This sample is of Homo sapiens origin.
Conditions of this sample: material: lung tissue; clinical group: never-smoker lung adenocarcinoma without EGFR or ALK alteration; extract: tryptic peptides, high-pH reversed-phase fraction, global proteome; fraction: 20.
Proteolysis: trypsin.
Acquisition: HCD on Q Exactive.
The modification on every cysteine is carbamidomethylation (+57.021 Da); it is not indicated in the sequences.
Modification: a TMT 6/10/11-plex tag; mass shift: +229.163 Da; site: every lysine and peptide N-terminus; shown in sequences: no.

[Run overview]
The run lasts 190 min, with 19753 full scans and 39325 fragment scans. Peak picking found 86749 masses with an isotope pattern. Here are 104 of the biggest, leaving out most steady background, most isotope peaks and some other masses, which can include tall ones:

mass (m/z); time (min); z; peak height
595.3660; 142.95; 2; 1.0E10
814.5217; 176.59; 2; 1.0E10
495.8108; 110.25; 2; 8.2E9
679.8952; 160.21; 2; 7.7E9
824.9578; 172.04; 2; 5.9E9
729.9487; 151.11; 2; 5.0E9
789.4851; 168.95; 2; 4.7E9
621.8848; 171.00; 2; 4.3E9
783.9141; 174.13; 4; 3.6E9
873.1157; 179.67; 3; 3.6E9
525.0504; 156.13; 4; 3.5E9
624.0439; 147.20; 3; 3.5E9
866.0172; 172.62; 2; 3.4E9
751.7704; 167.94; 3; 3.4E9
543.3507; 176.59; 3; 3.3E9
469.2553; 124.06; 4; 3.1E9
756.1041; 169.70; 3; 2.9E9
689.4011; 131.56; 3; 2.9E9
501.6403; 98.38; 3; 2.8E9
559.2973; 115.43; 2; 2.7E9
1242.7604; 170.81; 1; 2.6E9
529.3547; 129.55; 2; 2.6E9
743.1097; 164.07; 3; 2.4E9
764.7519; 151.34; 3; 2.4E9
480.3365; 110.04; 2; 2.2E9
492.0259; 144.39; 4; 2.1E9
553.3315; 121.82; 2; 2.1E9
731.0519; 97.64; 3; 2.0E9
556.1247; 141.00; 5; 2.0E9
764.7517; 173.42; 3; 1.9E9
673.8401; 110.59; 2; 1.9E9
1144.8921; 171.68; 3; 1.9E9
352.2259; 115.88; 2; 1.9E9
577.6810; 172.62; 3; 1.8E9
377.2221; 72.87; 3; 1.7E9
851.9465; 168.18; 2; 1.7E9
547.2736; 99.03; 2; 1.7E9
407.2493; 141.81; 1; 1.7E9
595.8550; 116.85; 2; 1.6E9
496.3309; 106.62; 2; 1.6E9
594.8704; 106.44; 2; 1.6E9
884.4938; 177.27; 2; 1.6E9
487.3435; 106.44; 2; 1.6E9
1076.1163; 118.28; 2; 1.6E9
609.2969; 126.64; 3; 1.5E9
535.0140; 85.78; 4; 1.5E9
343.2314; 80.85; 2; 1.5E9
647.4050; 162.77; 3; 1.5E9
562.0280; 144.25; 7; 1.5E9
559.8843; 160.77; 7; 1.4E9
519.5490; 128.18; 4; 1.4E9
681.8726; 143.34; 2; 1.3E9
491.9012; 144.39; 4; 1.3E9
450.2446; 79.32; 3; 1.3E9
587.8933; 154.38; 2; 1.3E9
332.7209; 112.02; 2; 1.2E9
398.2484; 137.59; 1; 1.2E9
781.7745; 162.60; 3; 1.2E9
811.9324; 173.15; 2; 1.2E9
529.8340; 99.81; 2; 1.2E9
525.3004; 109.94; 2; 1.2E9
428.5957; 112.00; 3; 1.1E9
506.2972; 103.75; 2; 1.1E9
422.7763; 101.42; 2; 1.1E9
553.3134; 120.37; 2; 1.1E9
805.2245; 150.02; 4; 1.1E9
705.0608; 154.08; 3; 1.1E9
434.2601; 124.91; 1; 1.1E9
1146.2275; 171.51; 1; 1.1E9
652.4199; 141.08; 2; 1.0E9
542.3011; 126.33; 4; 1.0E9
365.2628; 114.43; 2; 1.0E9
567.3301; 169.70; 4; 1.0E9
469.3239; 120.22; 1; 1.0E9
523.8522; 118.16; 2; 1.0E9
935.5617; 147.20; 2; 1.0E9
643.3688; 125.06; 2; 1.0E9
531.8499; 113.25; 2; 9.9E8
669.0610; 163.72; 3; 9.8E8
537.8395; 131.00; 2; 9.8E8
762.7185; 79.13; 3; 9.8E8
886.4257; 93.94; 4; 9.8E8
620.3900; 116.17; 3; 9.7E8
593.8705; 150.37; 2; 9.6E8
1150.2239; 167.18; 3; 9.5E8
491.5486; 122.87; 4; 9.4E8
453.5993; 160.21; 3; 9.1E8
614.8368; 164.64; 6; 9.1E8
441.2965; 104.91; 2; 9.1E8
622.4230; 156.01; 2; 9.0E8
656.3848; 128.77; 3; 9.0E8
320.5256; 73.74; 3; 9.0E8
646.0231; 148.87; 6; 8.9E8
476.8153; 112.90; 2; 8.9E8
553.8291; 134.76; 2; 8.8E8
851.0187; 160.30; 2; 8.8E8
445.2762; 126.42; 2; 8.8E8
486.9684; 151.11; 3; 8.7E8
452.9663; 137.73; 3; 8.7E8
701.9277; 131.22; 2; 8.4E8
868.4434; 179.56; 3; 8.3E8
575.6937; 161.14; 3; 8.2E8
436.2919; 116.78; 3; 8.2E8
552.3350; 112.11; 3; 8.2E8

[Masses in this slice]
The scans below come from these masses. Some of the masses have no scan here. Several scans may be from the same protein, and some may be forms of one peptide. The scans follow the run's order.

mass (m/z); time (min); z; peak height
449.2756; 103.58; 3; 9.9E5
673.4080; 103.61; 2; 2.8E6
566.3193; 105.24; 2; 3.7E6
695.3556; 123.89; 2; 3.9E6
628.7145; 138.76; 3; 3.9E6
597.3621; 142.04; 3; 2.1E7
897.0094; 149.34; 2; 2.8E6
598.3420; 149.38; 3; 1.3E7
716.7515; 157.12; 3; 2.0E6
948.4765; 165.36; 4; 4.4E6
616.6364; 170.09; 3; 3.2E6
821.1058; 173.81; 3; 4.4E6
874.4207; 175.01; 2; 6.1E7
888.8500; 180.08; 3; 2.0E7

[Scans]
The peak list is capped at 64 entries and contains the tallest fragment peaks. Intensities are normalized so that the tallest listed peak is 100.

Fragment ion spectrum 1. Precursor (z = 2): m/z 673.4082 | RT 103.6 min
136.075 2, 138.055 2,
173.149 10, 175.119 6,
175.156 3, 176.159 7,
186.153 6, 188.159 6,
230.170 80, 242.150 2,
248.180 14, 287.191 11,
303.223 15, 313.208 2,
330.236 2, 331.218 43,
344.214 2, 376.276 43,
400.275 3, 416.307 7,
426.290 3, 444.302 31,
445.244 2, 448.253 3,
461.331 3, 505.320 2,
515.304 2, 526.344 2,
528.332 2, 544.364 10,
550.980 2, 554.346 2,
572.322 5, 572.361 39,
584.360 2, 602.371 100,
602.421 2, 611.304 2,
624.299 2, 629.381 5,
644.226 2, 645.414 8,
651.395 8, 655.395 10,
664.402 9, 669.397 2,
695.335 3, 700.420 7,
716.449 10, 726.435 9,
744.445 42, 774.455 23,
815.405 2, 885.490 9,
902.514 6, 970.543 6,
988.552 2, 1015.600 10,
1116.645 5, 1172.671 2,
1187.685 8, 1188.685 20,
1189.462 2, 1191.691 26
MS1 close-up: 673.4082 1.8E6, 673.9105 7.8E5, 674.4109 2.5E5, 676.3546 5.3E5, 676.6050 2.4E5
Best hit: TLQTAPEK
Probability: 99%
Competing matches: -
Ions assigned: 230.17 (tag ion) | 242.15 (LQ internal) | 303.22 (a1) | 331.22 (b1) | 376.28 (y1) | 416.31 (a2) | 426.29 (b2-H2O) | 444.30 (b2) | 505.32 (y2) | 544.36 (a3) | 554.35 (b3-H2O) | 572.36 (b3) | 584.36 (y3-H2O) | 602.37 (y3) | 655.40 (b4-H2O) | 664.40 (prec-H2O(2+)) | 716.45 (a5) | 726.44 (b5-H2O) | 744.45 (b5) | 774.46 (y5) | 885.49 (y6-NH3) | 902.51 (y6) | 970.54 (b7) | 1015.60 (y7)

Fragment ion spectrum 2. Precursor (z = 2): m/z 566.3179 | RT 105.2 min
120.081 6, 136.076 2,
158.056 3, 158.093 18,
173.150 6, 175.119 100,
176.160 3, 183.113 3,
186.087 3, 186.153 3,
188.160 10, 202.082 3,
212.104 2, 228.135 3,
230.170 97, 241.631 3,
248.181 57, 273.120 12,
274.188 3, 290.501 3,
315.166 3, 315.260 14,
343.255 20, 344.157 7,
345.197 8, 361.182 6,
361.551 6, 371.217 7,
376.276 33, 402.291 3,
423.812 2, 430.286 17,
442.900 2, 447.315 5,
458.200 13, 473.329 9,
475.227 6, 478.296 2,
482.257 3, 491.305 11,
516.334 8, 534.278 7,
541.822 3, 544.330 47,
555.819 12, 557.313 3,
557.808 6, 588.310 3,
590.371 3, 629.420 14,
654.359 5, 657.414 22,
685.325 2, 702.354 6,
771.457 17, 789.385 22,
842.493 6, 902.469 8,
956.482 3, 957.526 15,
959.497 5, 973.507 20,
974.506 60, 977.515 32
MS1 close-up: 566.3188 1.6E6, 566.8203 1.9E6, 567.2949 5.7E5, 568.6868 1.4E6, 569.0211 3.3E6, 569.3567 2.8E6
Best hit: LSNLNADR
Probability: 99%
Competing matches: -
Ions assigned: 158.09 (y1-NH3) | 175.12 (y1) | 186.09 (NA internal) | 202.08 (SN internal) | 228.14 (NL internal) | 230.17 (tag ion) | 273.12 (y2-NH3) | 315.17 (SNL internal) | 315.26 (a1) | 343.26 (b1) | 344.16 (y3-NH3) | 361.18 (y3) | 402.29 (a2) | 430.29 (b2) | 458.20 (y4-NH3) | 475.23 (y4) | 516.33 (a3) | 544.33 (b3) | 557.31 (prec-H2O(2+)) | 557.81 (prec-NH3(2+)) | 588.31 (y5) | 629.42 (a4) | 657.41 (b4) | 685.33 (y6-NH3) | 702.35 (y6) | 771.46 (b5) | 789.39 (y7) | 842.49 (b6) | 957.53 (b7)

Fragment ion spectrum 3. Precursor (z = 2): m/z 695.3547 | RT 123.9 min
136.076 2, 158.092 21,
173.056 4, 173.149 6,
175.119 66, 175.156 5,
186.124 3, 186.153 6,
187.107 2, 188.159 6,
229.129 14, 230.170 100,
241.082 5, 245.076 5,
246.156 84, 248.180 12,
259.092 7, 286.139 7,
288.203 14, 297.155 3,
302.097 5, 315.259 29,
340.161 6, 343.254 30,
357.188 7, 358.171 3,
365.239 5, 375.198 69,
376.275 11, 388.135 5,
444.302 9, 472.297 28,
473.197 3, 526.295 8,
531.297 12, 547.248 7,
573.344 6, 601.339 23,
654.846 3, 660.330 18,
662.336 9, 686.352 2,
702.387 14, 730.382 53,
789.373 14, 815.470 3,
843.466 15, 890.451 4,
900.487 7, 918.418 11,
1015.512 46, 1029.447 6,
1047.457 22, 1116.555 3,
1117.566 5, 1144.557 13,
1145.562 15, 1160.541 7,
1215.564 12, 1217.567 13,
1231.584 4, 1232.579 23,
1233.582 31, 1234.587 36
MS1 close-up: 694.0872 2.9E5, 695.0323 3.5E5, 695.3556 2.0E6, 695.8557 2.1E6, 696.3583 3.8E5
Best hit: IEEELGDEAR
Probability: 99%
Competing matches: -
Ions assigned: 158.09 (y1-NH3) | 173.06 (GD internal) | 175.12 (y1) | 229.13 (y2-NH3) | 230.17 (tag ion) | 241.08 (EE-H2O internal) | 245.08 (DE internal) | 246.16 (y2) | 259.09 (EE internal) | 286.14 (LGD internal) | 302.10 (GDE internal) | 315.26 (a1) | 343.25 (b1) | 357.19 (y3-H2O) | 358.17 (y3-NH3) | 375.20 (y3) | 388.14 (EEE internal) | 444.30 (a2) | 472.30 (b2) | 473.20 (y4-NH3) | 547.25 (y5) | 573.34 (a3) | 601.34 (b3) | 660.33 (y6) | 686.35 (prec-H2O(2+)) | 702.39 (a4) | 730.38 (b4) | 789.37 (y7) | 815.47 (a5) | 843.47 (b5) | 900.49 (b6) | 918.42 (y8) | 1015.51 (b7) | 1029.45 (y9-H2O) | 1047.46 (y9) | 1116.56 (a8) | 1144.56 (b8) | 1145.56 (b8 iso1)

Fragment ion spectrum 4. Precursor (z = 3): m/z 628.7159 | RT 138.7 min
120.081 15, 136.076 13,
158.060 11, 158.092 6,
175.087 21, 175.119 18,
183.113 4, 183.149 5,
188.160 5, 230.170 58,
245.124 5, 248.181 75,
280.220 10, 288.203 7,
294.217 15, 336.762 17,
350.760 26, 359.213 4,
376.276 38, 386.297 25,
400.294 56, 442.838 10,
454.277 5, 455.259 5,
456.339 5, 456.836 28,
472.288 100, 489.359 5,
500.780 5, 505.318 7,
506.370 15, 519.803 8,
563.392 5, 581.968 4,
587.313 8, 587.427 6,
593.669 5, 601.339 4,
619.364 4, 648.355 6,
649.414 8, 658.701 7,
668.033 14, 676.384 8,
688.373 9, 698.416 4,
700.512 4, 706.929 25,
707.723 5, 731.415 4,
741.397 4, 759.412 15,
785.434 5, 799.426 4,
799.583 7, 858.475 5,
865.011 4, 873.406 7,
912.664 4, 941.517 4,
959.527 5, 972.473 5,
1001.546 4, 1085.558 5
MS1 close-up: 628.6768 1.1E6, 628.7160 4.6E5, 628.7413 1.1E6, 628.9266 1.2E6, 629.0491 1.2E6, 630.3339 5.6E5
Best hit: KLVIVNGDDPLSR
Probability: 99%
Competing matches: -
Ions assigned: 158.09 (y1-NH3) | 175.12 (y1) | 230.17 (tag ion) | 245.12 (y2-NH3) | 294.22 (b1(2+)) | 350.76 (b2(2+)) | 400.29 (b3(2+)) | 454.28 (y4-H2O) | 455.26 (y4-NH3) | 456.84 (b4(2+)) | 472.29 (y4) | 506.37 (b5(2+)) | 563.39 (b6(2+)) | 587.31 (y5) | 587.43 (b1) | 649.41 (b8(2+)) | 698.42 (b9-NH3(2+)) | 700.51 (b2) | 706.93 (b9(2+)) | 799.58 (b3) | 873.41 (y8) | 912.66 (b4) | 972.47 (y9) | 1085.56 (y10)

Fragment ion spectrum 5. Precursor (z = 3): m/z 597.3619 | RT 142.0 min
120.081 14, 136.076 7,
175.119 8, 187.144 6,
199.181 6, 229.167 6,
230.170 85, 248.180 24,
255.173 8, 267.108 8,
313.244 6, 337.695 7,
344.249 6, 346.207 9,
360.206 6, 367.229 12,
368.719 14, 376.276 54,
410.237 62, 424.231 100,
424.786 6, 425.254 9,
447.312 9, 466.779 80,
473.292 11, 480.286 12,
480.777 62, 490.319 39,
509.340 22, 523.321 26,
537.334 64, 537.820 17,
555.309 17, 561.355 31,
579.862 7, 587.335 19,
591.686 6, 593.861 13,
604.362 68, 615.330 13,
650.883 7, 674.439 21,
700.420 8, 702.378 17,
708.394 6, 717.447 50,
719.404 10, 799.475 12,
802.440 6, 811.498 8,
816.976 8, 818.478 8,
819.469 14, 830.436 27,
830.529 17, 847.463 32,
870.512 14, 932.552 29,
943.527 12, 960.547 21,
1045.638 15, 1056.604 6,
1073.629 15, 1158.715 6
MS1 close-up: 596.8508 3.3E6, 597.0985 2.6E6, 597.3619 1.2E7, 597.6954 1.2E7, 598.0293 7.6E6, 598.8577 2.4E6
Best hit: REGFQLLLNNK
Probability: 99%
Competing matches: -
Ions assigned: 120.08 (imm(F)) | 230.17 (tag ion) | 360.21 (b4(2+)) | 376.28 (y1) | 424.23 (b5(2+)) | 473.29 (y2-NH3) | 480.78 (b6(2+)) | 490.32 (y2) | 555.31 (b3-NH3) | 587.34 (y3-NH3) | 591.69 (prec-NH3(3+)) | 593.86 (b8(2+)) | 604.36 (y3) | 650.88 (b9(2+)) | 700.42 (y4-NH3) | 702.38 (b4-NH3) | 717.45 (y4) | 719.40 (b4) | 819.47 (a5) | 830.44 (b5-NH3) | 830.53 (y5) | 847.46 (b5) | 932.55 (a6) | 943.53 (b6-NH3) | 960.55 (b6) | 1045.64 (a7) | 1056.60 (b7-NH3) | 1073.63 (b7)
Probably mixed in: HGLPPSETIAIVEHINAK (4+, m/z 596.85): 447.31 (y2) | 537.33 (b3) | 561.36 (y3) | 674.44 (y4) | 811.50 (y5) | 818.48 (b6)

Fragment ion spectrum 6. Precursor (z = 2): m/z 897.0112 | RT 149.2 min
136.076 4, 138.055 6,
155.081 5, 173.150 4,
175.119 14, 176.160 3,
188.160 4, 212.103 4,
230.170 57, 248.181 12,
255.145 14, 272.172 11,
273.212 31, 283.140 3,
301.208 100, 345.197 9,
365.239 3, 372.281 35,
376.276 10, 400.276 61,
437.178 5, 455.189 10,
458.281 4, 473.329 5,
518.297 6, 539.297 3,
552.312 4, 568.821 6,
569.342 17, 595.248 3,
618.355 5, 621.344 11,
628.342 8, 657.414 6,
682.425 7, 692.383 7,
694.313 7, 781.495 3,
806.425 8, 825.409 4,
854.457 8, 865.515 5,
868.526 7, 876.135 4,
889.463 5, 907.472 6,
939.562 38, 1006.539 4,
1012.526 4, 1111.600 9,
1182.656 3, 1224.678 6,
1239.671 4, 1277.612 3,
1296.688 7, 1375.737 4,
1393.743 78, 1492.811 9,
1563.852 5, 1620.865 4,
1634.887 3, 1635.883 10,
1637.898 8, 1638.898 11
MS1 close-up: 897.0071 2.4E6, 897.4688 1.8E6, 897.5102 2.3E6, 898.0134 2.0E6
Best hit: AVPGGAGDASVLPSLPR
Probability: 99%
Competing matches: -
Ions assigned: 155.08 (PG internal) | 175.12 (y1) | 212.10 (PGG internal) | 230.17 (tag ion) | 255.15 (y2-NH3) | 272.17 (y2) | 273.21 (a1) | 283.14 (PGGA internal) | 301.21 (b1) | 372.28 (a2) | 400.28 (b2) | 455.19 (PGGAGD internal) | 552.31 (y5-NH3) | 569.34 (y5) | 682.43 (y6) | 781.50 (y7) | 854.46 (b8) | 868.53 (y8) | 939.56 (y9) | 1012.53 (b10) | 1111.60 (b11) | 1182.66 (y12) | 1224.68 (b12) | 1239.67 (y13) | 1296.69 (y14) | 1375.74 (y15-H2O) | 1393.74 (y15) | 1492.81 (y16)

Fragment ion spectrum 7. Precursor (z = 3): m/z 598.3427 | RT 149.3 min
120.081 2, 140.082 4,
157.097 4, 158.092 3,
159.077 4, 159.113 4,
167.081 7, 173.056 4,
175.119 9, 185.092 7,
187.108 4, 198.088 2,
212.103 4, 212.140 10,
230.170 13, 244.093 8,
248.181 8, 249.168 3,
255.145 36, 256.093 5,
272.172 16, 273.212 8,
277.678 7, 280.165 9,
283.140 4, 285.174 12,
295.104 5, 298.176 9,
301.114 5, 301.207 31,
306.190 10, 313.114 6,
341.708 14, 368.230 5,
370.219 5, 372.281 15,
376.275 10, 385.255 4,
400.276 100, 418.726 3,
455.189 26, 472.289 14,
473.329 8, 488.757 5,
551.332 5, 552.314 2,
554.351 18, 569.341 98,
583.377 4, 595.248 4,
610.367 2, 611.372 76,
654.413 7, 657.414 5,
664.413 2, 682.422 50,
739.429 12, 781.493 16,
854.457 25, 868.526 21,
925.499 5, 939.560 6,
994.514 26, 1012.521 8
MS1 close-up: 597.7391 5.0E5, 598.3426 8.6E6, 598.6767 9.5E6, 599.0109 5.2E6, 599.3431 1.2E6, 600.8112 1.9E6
The same neutral mass as scan 6, at another charge and at about the same time. Recurring here: scan 6's b8, b10, y1, y2, y5, y7, y8 and y9.
Best hit: AVPGGAGDASVLPSLPR
Probability: 99%
Competing matches: -
Ions assigned: 157.10 (PS-CO internal) | 158.09 (y1-NH3) | 159.08 (AS internal) | 159.11 (SV-CO internal) | 167.08 (PS-H2O internal) | 173.06 (GD internal) | 175.12 (y1) | 185.09 (PS internal) | 187.11 (SV internal) | 212.10 (PGG internal) | 230.17 (tag ion) | 244.09 (AGD internal) | 255.15 (y2-NH3) | 272.17 (y2) | 273.21 (a1) | 280.17 (LPS-H2O internal) | 283.14 (PGGA internal) | 285.17 (y5(2+)) | 298.18 (LPS internal) | 301.11 (GAGD internal) | 301.21 (b1) | 368.23 (y3-NH3) | 372.28 (a2) | 385.26 (y3) | 400.28 (b2) | 455.19 (PGGAGD internal) | 472.29 (y4) | 551.33 (y5-H2O) | 552.31 (y5-NH3) | 554.35 (b4) | 569.34 (y5) | 583.38 (a5) | 611.37 (b5) | 664.41 (y6-H2O) | 739.43 (b7) | 781.49 (y7) | 854.46 (b8) | 868.53 (y8) | 925.50 (b9) | 939.56 (y9) | 994.51 (b10-H2O) | 1012.52 (b10)

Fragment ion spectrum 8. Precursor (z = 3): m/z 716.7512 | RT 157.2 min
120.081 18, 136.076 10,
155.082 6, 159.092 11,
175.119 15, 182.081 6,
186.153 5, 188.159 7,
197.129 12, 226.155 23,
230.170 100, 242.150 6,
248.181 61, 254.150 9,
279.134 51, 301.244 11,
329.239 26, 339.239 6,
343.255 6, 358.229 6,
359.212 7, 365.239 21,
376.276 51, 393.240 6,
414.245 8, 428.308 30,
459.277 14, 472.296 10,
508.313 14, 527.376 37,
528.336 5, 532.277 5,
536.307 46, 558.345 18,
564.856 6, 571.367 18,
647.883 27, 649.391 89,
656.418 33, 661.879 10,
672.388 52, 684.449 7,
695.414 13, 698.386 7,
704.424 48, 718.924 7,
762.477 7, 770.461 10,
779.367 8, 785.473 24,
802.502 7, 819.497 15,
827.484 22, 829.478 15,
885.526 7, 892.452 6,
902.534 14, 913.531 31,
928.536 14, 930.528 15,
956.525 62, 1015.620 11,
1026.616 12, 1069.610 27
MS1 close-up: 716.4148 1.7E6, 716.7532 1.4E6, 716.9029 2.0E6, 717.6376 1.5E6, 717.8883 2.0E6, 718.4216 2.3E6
Best hit: VVVENGELIM[Oxidation]GILCK
Probability: 90%
Competing matches: -
Ions assigned: 230.17 (tag ion) | 301.24 (a1) | 329.24 (b1) | 376.28 (y1) | 428.31 (b2) | 527.38 (b3) | 536.31 (y2) | 649.39 (y3) | 656.42 (b4) | 695.41 (prec-CH4SO(3+)) | 762.48 (y4) | 770.46 (b5) | 819.50 (y5) | 827.48 (b6) | 902.53 (y6-CH4SO) | 928.54 (a7) | 956.53 (b7) | 1015.62 (y7-CH4SO) | 1069.61 (b8)

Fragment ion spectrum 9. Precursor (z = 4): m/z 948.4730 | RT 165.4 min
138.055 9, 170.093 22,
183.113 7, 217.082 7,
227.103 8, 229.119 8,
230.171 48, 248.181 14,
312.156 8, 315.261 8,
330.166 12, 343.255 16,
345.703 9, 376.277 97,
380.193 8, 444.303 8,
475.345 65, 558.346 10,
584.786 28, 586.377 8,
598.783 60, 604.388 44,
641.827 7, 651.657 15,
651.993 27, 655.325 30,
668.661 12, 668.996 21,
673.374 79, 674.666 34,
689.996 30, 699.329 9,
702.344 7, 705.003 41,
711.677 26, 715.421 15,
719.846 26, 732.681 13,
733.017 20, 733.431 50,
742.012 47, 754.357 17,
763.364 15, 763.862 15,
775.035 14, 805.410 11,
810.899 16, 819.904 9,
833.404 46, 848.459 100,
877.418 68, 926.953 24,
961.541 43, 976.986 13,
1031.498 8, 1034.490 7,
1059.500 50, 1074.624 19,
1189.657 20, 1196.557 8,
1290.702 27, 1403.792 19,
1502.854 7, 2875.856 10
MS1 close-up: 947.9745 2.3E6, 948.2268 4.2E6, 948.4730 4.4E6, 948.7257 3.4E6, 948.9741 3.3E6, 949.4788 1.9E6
Best hit: ITNDCPEHLESIDVM[Oxidation]CQVLTDLIDEEVK via the M+1 peak
Probability: 99%
Competing matches: -
Ions assigned: 217.08 (ES internal) | 227.10 (PE internal) | 229.12 (ID internal) | 230.17 (tag ion) | 312.16 (LES-H2O internal) | 315.26 (a1) | 330.17 (LES internal) | 343.26 (b1) | 376.28 (y1) | 380.19 (EHL internal) | 444.30 (b2) | 475.35 (y2) | 558.35 (b3) | 586.38 (y3-H2O) | 598.78 (b8(2+)) | 604.39 (y3) | 655.33 (b9(2+)) | 673.37 (b4) | 715.42 (y4-H2O) | 719.85 (b10(2+)) | 733.43 (y4) | 754.36 (b11-H2O(2+)) | 763.36 (b11(2+)) | 763.86 (b11(2+) iso1) | 805.41 (a5) | 810.90 (b12-H2O(2+)) | 819.90 (b12(2+)) | 833.40 (b5) | 848.46 (y5) | 877.42 (b13(2+)) | 926.95 (b14(2+)) | 961.54 (y6) | 1031.50 (a7) | 1059.50 (b7) | 1074.62 (y7) | 1189.66 (y8) | 1196.56 (b8) | 1290.70 (y9) | 1403.79 (y10) | 1502.85 (y11)

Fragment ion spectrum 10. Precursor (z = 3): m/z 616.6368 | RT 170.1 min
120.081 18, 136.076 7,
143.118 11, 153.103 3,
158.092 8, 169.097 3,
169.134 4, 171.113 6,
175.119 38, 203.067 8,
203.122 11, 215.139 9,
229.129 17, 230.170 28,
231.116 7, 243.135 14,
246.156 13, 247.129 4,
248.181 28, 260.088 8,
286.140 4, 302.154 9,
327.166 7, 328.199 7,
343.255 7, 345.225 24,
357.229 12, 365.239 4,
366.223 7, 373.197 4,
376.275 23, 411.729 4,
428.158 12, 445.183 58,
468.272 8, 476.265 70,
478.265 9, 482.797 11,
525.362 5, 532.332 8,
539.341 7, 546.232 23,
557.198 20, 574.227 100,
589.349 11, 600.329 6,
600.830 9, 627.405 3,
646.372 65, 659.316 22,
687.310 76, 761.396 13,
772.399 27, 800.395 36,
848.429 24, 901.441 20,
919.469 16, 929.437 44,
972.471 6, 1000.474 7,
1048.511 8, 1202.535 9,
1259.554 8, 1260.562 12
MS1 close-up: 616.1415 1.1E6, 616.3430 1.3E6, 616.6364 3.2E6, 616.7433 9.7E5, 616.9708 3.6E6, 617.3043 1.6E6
Best hit: none found

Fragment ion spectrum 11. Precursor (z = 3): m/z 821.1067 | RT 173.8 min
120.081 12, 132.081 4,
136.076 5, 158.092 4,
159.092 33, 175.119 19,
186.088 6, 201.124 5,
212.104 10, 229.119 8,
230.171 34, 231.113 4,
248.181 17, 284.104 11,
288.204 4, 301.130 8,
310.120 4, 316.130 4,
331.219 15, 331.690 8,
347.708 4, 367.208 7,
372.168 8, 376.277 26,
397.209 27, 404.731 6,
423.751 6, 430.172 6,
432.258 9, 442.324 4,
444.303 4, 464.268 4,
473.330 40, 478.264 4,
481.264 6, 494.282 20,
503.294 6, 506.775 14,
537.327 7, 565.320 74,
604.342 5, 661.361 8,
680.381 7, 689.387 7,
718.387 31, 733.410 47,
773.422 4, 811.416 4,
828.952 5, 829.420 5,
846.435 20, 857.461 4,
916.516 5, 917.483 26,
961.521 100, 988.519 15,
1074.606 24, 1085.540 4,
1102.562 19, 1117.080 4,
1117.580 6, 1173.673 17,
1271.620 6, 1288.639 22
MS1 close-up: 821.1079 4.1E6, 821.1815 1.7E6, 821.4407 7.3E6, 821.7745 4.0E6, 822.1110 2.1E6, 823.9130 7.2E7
Best hit: TYAPALDLVWNAAQGGTAGSLR
Probability: 99%
Competing matches: -
Ions assigned: 136.08 (imm(Y)) | 158.09 (y1-NH3) | 159.09 (imm(W)) | 175.12 (y1) | 186.09 (NA internal) | 201.12 (SL internal) | 229.12 (LD internal) | 230.17 (tag ion) | 288.20 (y2) | 301.13 (WN internal) | 331.22 (b1) | 372.17 (WNA internal) | 397.21 (PALD internal) | 432.26 (y4) | 494.28 (b2) | 503.29 (y5) | 537.33 (a3) | 565.32 (b3) | 604.34 (y6) | 661.36 (y7) | 718.39 (y8) | 733.41 (b5) | 829.42 (y9-NH3) | 917.48 (y10) | 961.52 (b7) | 988.52 (y11) | 1074.61 (b8) | 1085.54 (y12-NH3) | 1102.56 (y12) | 1173.67 (b9) | 1271.62 (y13-NH3) | 1288.64 (y13)

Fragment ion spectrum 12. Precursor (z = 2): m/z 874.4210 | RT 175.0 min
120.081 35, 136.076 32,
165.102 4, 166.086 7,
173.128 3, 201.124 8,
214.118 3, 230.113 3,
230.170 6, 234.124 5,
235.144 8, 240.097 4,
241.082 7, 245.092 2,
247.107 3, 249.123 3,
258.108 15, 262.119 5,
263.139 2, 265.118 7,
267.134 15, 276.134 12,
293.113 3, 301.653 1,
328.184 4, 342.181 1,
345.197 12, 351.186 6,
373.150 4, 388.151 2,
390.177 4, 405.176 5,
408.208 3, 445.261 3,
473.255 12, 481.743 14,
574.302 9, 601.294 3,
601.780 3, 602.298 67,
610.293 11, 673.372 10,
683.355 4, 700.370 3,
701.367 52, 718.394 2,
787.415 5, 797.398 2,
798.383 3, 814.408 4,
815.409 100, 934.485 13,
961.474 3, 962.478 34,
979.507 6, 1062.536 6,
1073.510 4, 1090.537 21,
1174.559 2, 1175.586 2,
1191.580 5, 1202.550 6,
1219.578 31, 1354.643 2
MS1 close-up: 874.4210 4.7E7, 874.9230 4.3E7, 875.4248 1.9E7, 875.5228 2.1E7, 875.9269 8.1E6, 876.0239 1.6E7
Best hit: DQEVNFQEYVTF
Probability: 99%
Competing matches: -
Ions assigned: 120.08 (imm(F)) | 136.08 (imm(Y)) | 166.09 (y1) | 173.13 (VT-CO internal) | 201.12 (VT internal) | 214.12 (VN internal) | 230.11 (QE-CO internal) | 230.17 (tag ion) | 234.12 (NF-CO internal) | 235.14 (YV-CO internal) | 240.10 (QE-H2O internal) | 249.12 (y2-H2O) | 258.11 (QE internal) | 262.12 (NF internal) | 263.14 (YV internal) | 265.12 (EY-CO internal) | 267.13 (y2) | 276.13 (FQ internal) | 293.11 (EY internal) | 345.20 (b1) | 390.18 (NFQ internal) | 405.18 (FQE internal) | 445.26 (a2) | 473.26 (b2) | 574.30 (a3) | 602.30 (b3) | 673.37 (a4) | 683.36 (b4-H2O) | 701.37 (b4) | 787.42 (a5) | 797.40 (b5-H2O) | 798.38 (b5-NH3) | 815.41 (b5) | 934.49 (a6) | 962.48 (b6) | 1062.54 (a7) | 1073.51 (b7-NH3) | 1090.54 (b7) | 1191.58 (a8) | 1202.55 (b8-NH3) | 1219.58 (b8)

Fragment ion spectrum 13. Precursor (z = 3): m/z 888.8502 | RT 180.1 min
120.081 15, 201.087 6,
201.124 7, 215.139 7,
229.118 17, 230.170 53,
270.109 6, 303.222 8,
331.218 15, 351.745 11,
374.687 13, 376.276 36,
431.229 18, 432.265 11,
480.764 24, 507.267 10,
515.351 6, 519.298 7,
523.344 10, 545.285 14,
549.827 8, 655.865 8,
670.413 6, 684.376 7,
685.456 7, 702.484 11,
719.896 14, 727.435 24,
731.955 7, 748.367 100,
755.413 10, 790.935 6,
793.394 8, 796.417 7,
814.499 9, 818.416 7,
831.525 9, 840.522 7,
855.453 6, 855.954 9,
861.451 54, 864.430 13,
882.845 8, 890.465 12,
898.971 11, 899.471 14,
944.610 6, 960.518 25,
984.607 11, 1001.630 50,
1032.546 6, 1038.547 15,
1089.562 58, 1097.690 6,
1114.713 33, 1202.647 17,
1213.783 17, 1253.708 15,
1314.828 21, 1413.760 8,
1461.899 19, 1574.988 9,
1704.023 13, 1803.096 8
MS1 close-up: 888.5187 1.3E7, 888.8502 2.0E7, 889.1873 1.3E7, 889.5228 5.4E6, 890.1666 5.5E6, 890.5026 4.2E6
Best hit: TTSNDIVEIFTVLGIEAVRK via the M+1 peak
Probability: 99%
Competing matches: -
Ions assigned: 120.08 (imm(F)) | 201.09 (EA internal) | 201.12 (TV internal) | 229.12 (DI internal) | 230.17 (tag ion) | 303.22 (a1) | 331.22 (b1) | 351.75 (y4(2+)) | 376.28 (y1) | 432.27 (b2) | 515.35 (y2-NH3) | 519.30 (b3) | 685.46 (y4-NH3) | 702.48 (y4) | 748.37 (b5) | 814.50 (y5-NH3) | 831.53 (y5) | 861.45 (b6) | 882.85 (prec-NH3(3+)) | 944.61 (y6) | 960.52 (b7) | 984.61 (y7-NH3) | 1001.63 (y7) | 1089.56 (b8) | 1097.69 (y8-NH3) | 1114.71 (y8) | 1202.65 (b9) | 1213.78 (y9) | 1314.83 (y10) | 1461.90 (y11) | 1574.99 (y12) | 1704.02 (y13) | 1803.10 (y14)

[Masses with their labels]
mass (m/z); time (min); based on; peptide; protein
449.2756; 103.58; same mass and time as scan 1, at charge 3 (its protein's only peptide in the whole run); TLQTAPEK; NOC3L (rests on one peptide)
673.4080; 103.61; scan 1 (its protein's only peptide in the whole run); TLQTAPEK; NOC3L (rests on one peptide)
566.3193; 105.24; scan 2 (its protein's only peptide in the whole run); LSNLNADR; LRRC1 (rests on one peptide)
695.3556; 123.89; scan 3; IEEELGDEAR; ENO2
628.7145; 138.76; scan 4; KLVIVNGDDPLSR; POLR2A
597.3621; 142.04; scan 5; REGFQLLLNNK; RMDN3
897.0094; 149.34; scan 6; AVPGGAGDASVLPSLPR; RMDN3
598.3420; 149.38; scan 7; AVPGGAGDASVLPSLPR; RMDN3
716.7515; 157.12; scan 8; VVVENGELIM[Oxidation]GILCK; POLR2A
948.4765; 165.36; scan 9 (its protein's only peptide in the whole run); ITNDCPEHLESIDVM[Oxidation]CQVLTDLIDEEVK via the M+1 peak; LYPLAL1 (rests on one peptide)
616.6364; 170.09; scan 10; unlabelled; -
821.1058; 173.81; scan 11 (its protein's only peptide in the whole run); TYAPALDLVWNAAQGGTAGSLR; USP40 (rests on one peptide)
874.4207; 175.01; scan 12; DQEVNFQEYVTF; S100A6
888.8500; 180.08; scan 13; TTSNDIVEIFTVLGIEAVRK via the M+1 peak; POLR2A

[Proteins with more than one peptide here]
- Scans 4, 8 and 13: 3 peptides of DNA-directed RNA polymerase II subunit RPB1 (POLR2A, P24928). These scans cover residues 628-642, 1019-1031 and 1357-1376 of its 1970 residues.
- Scans 5, 6 and 7: 2 peptides of Regulator of microtubule dynamics protein 3 (RMDN3, Q96TC7). These scans cover residues 68-84 and 257-267 of its 470 residues.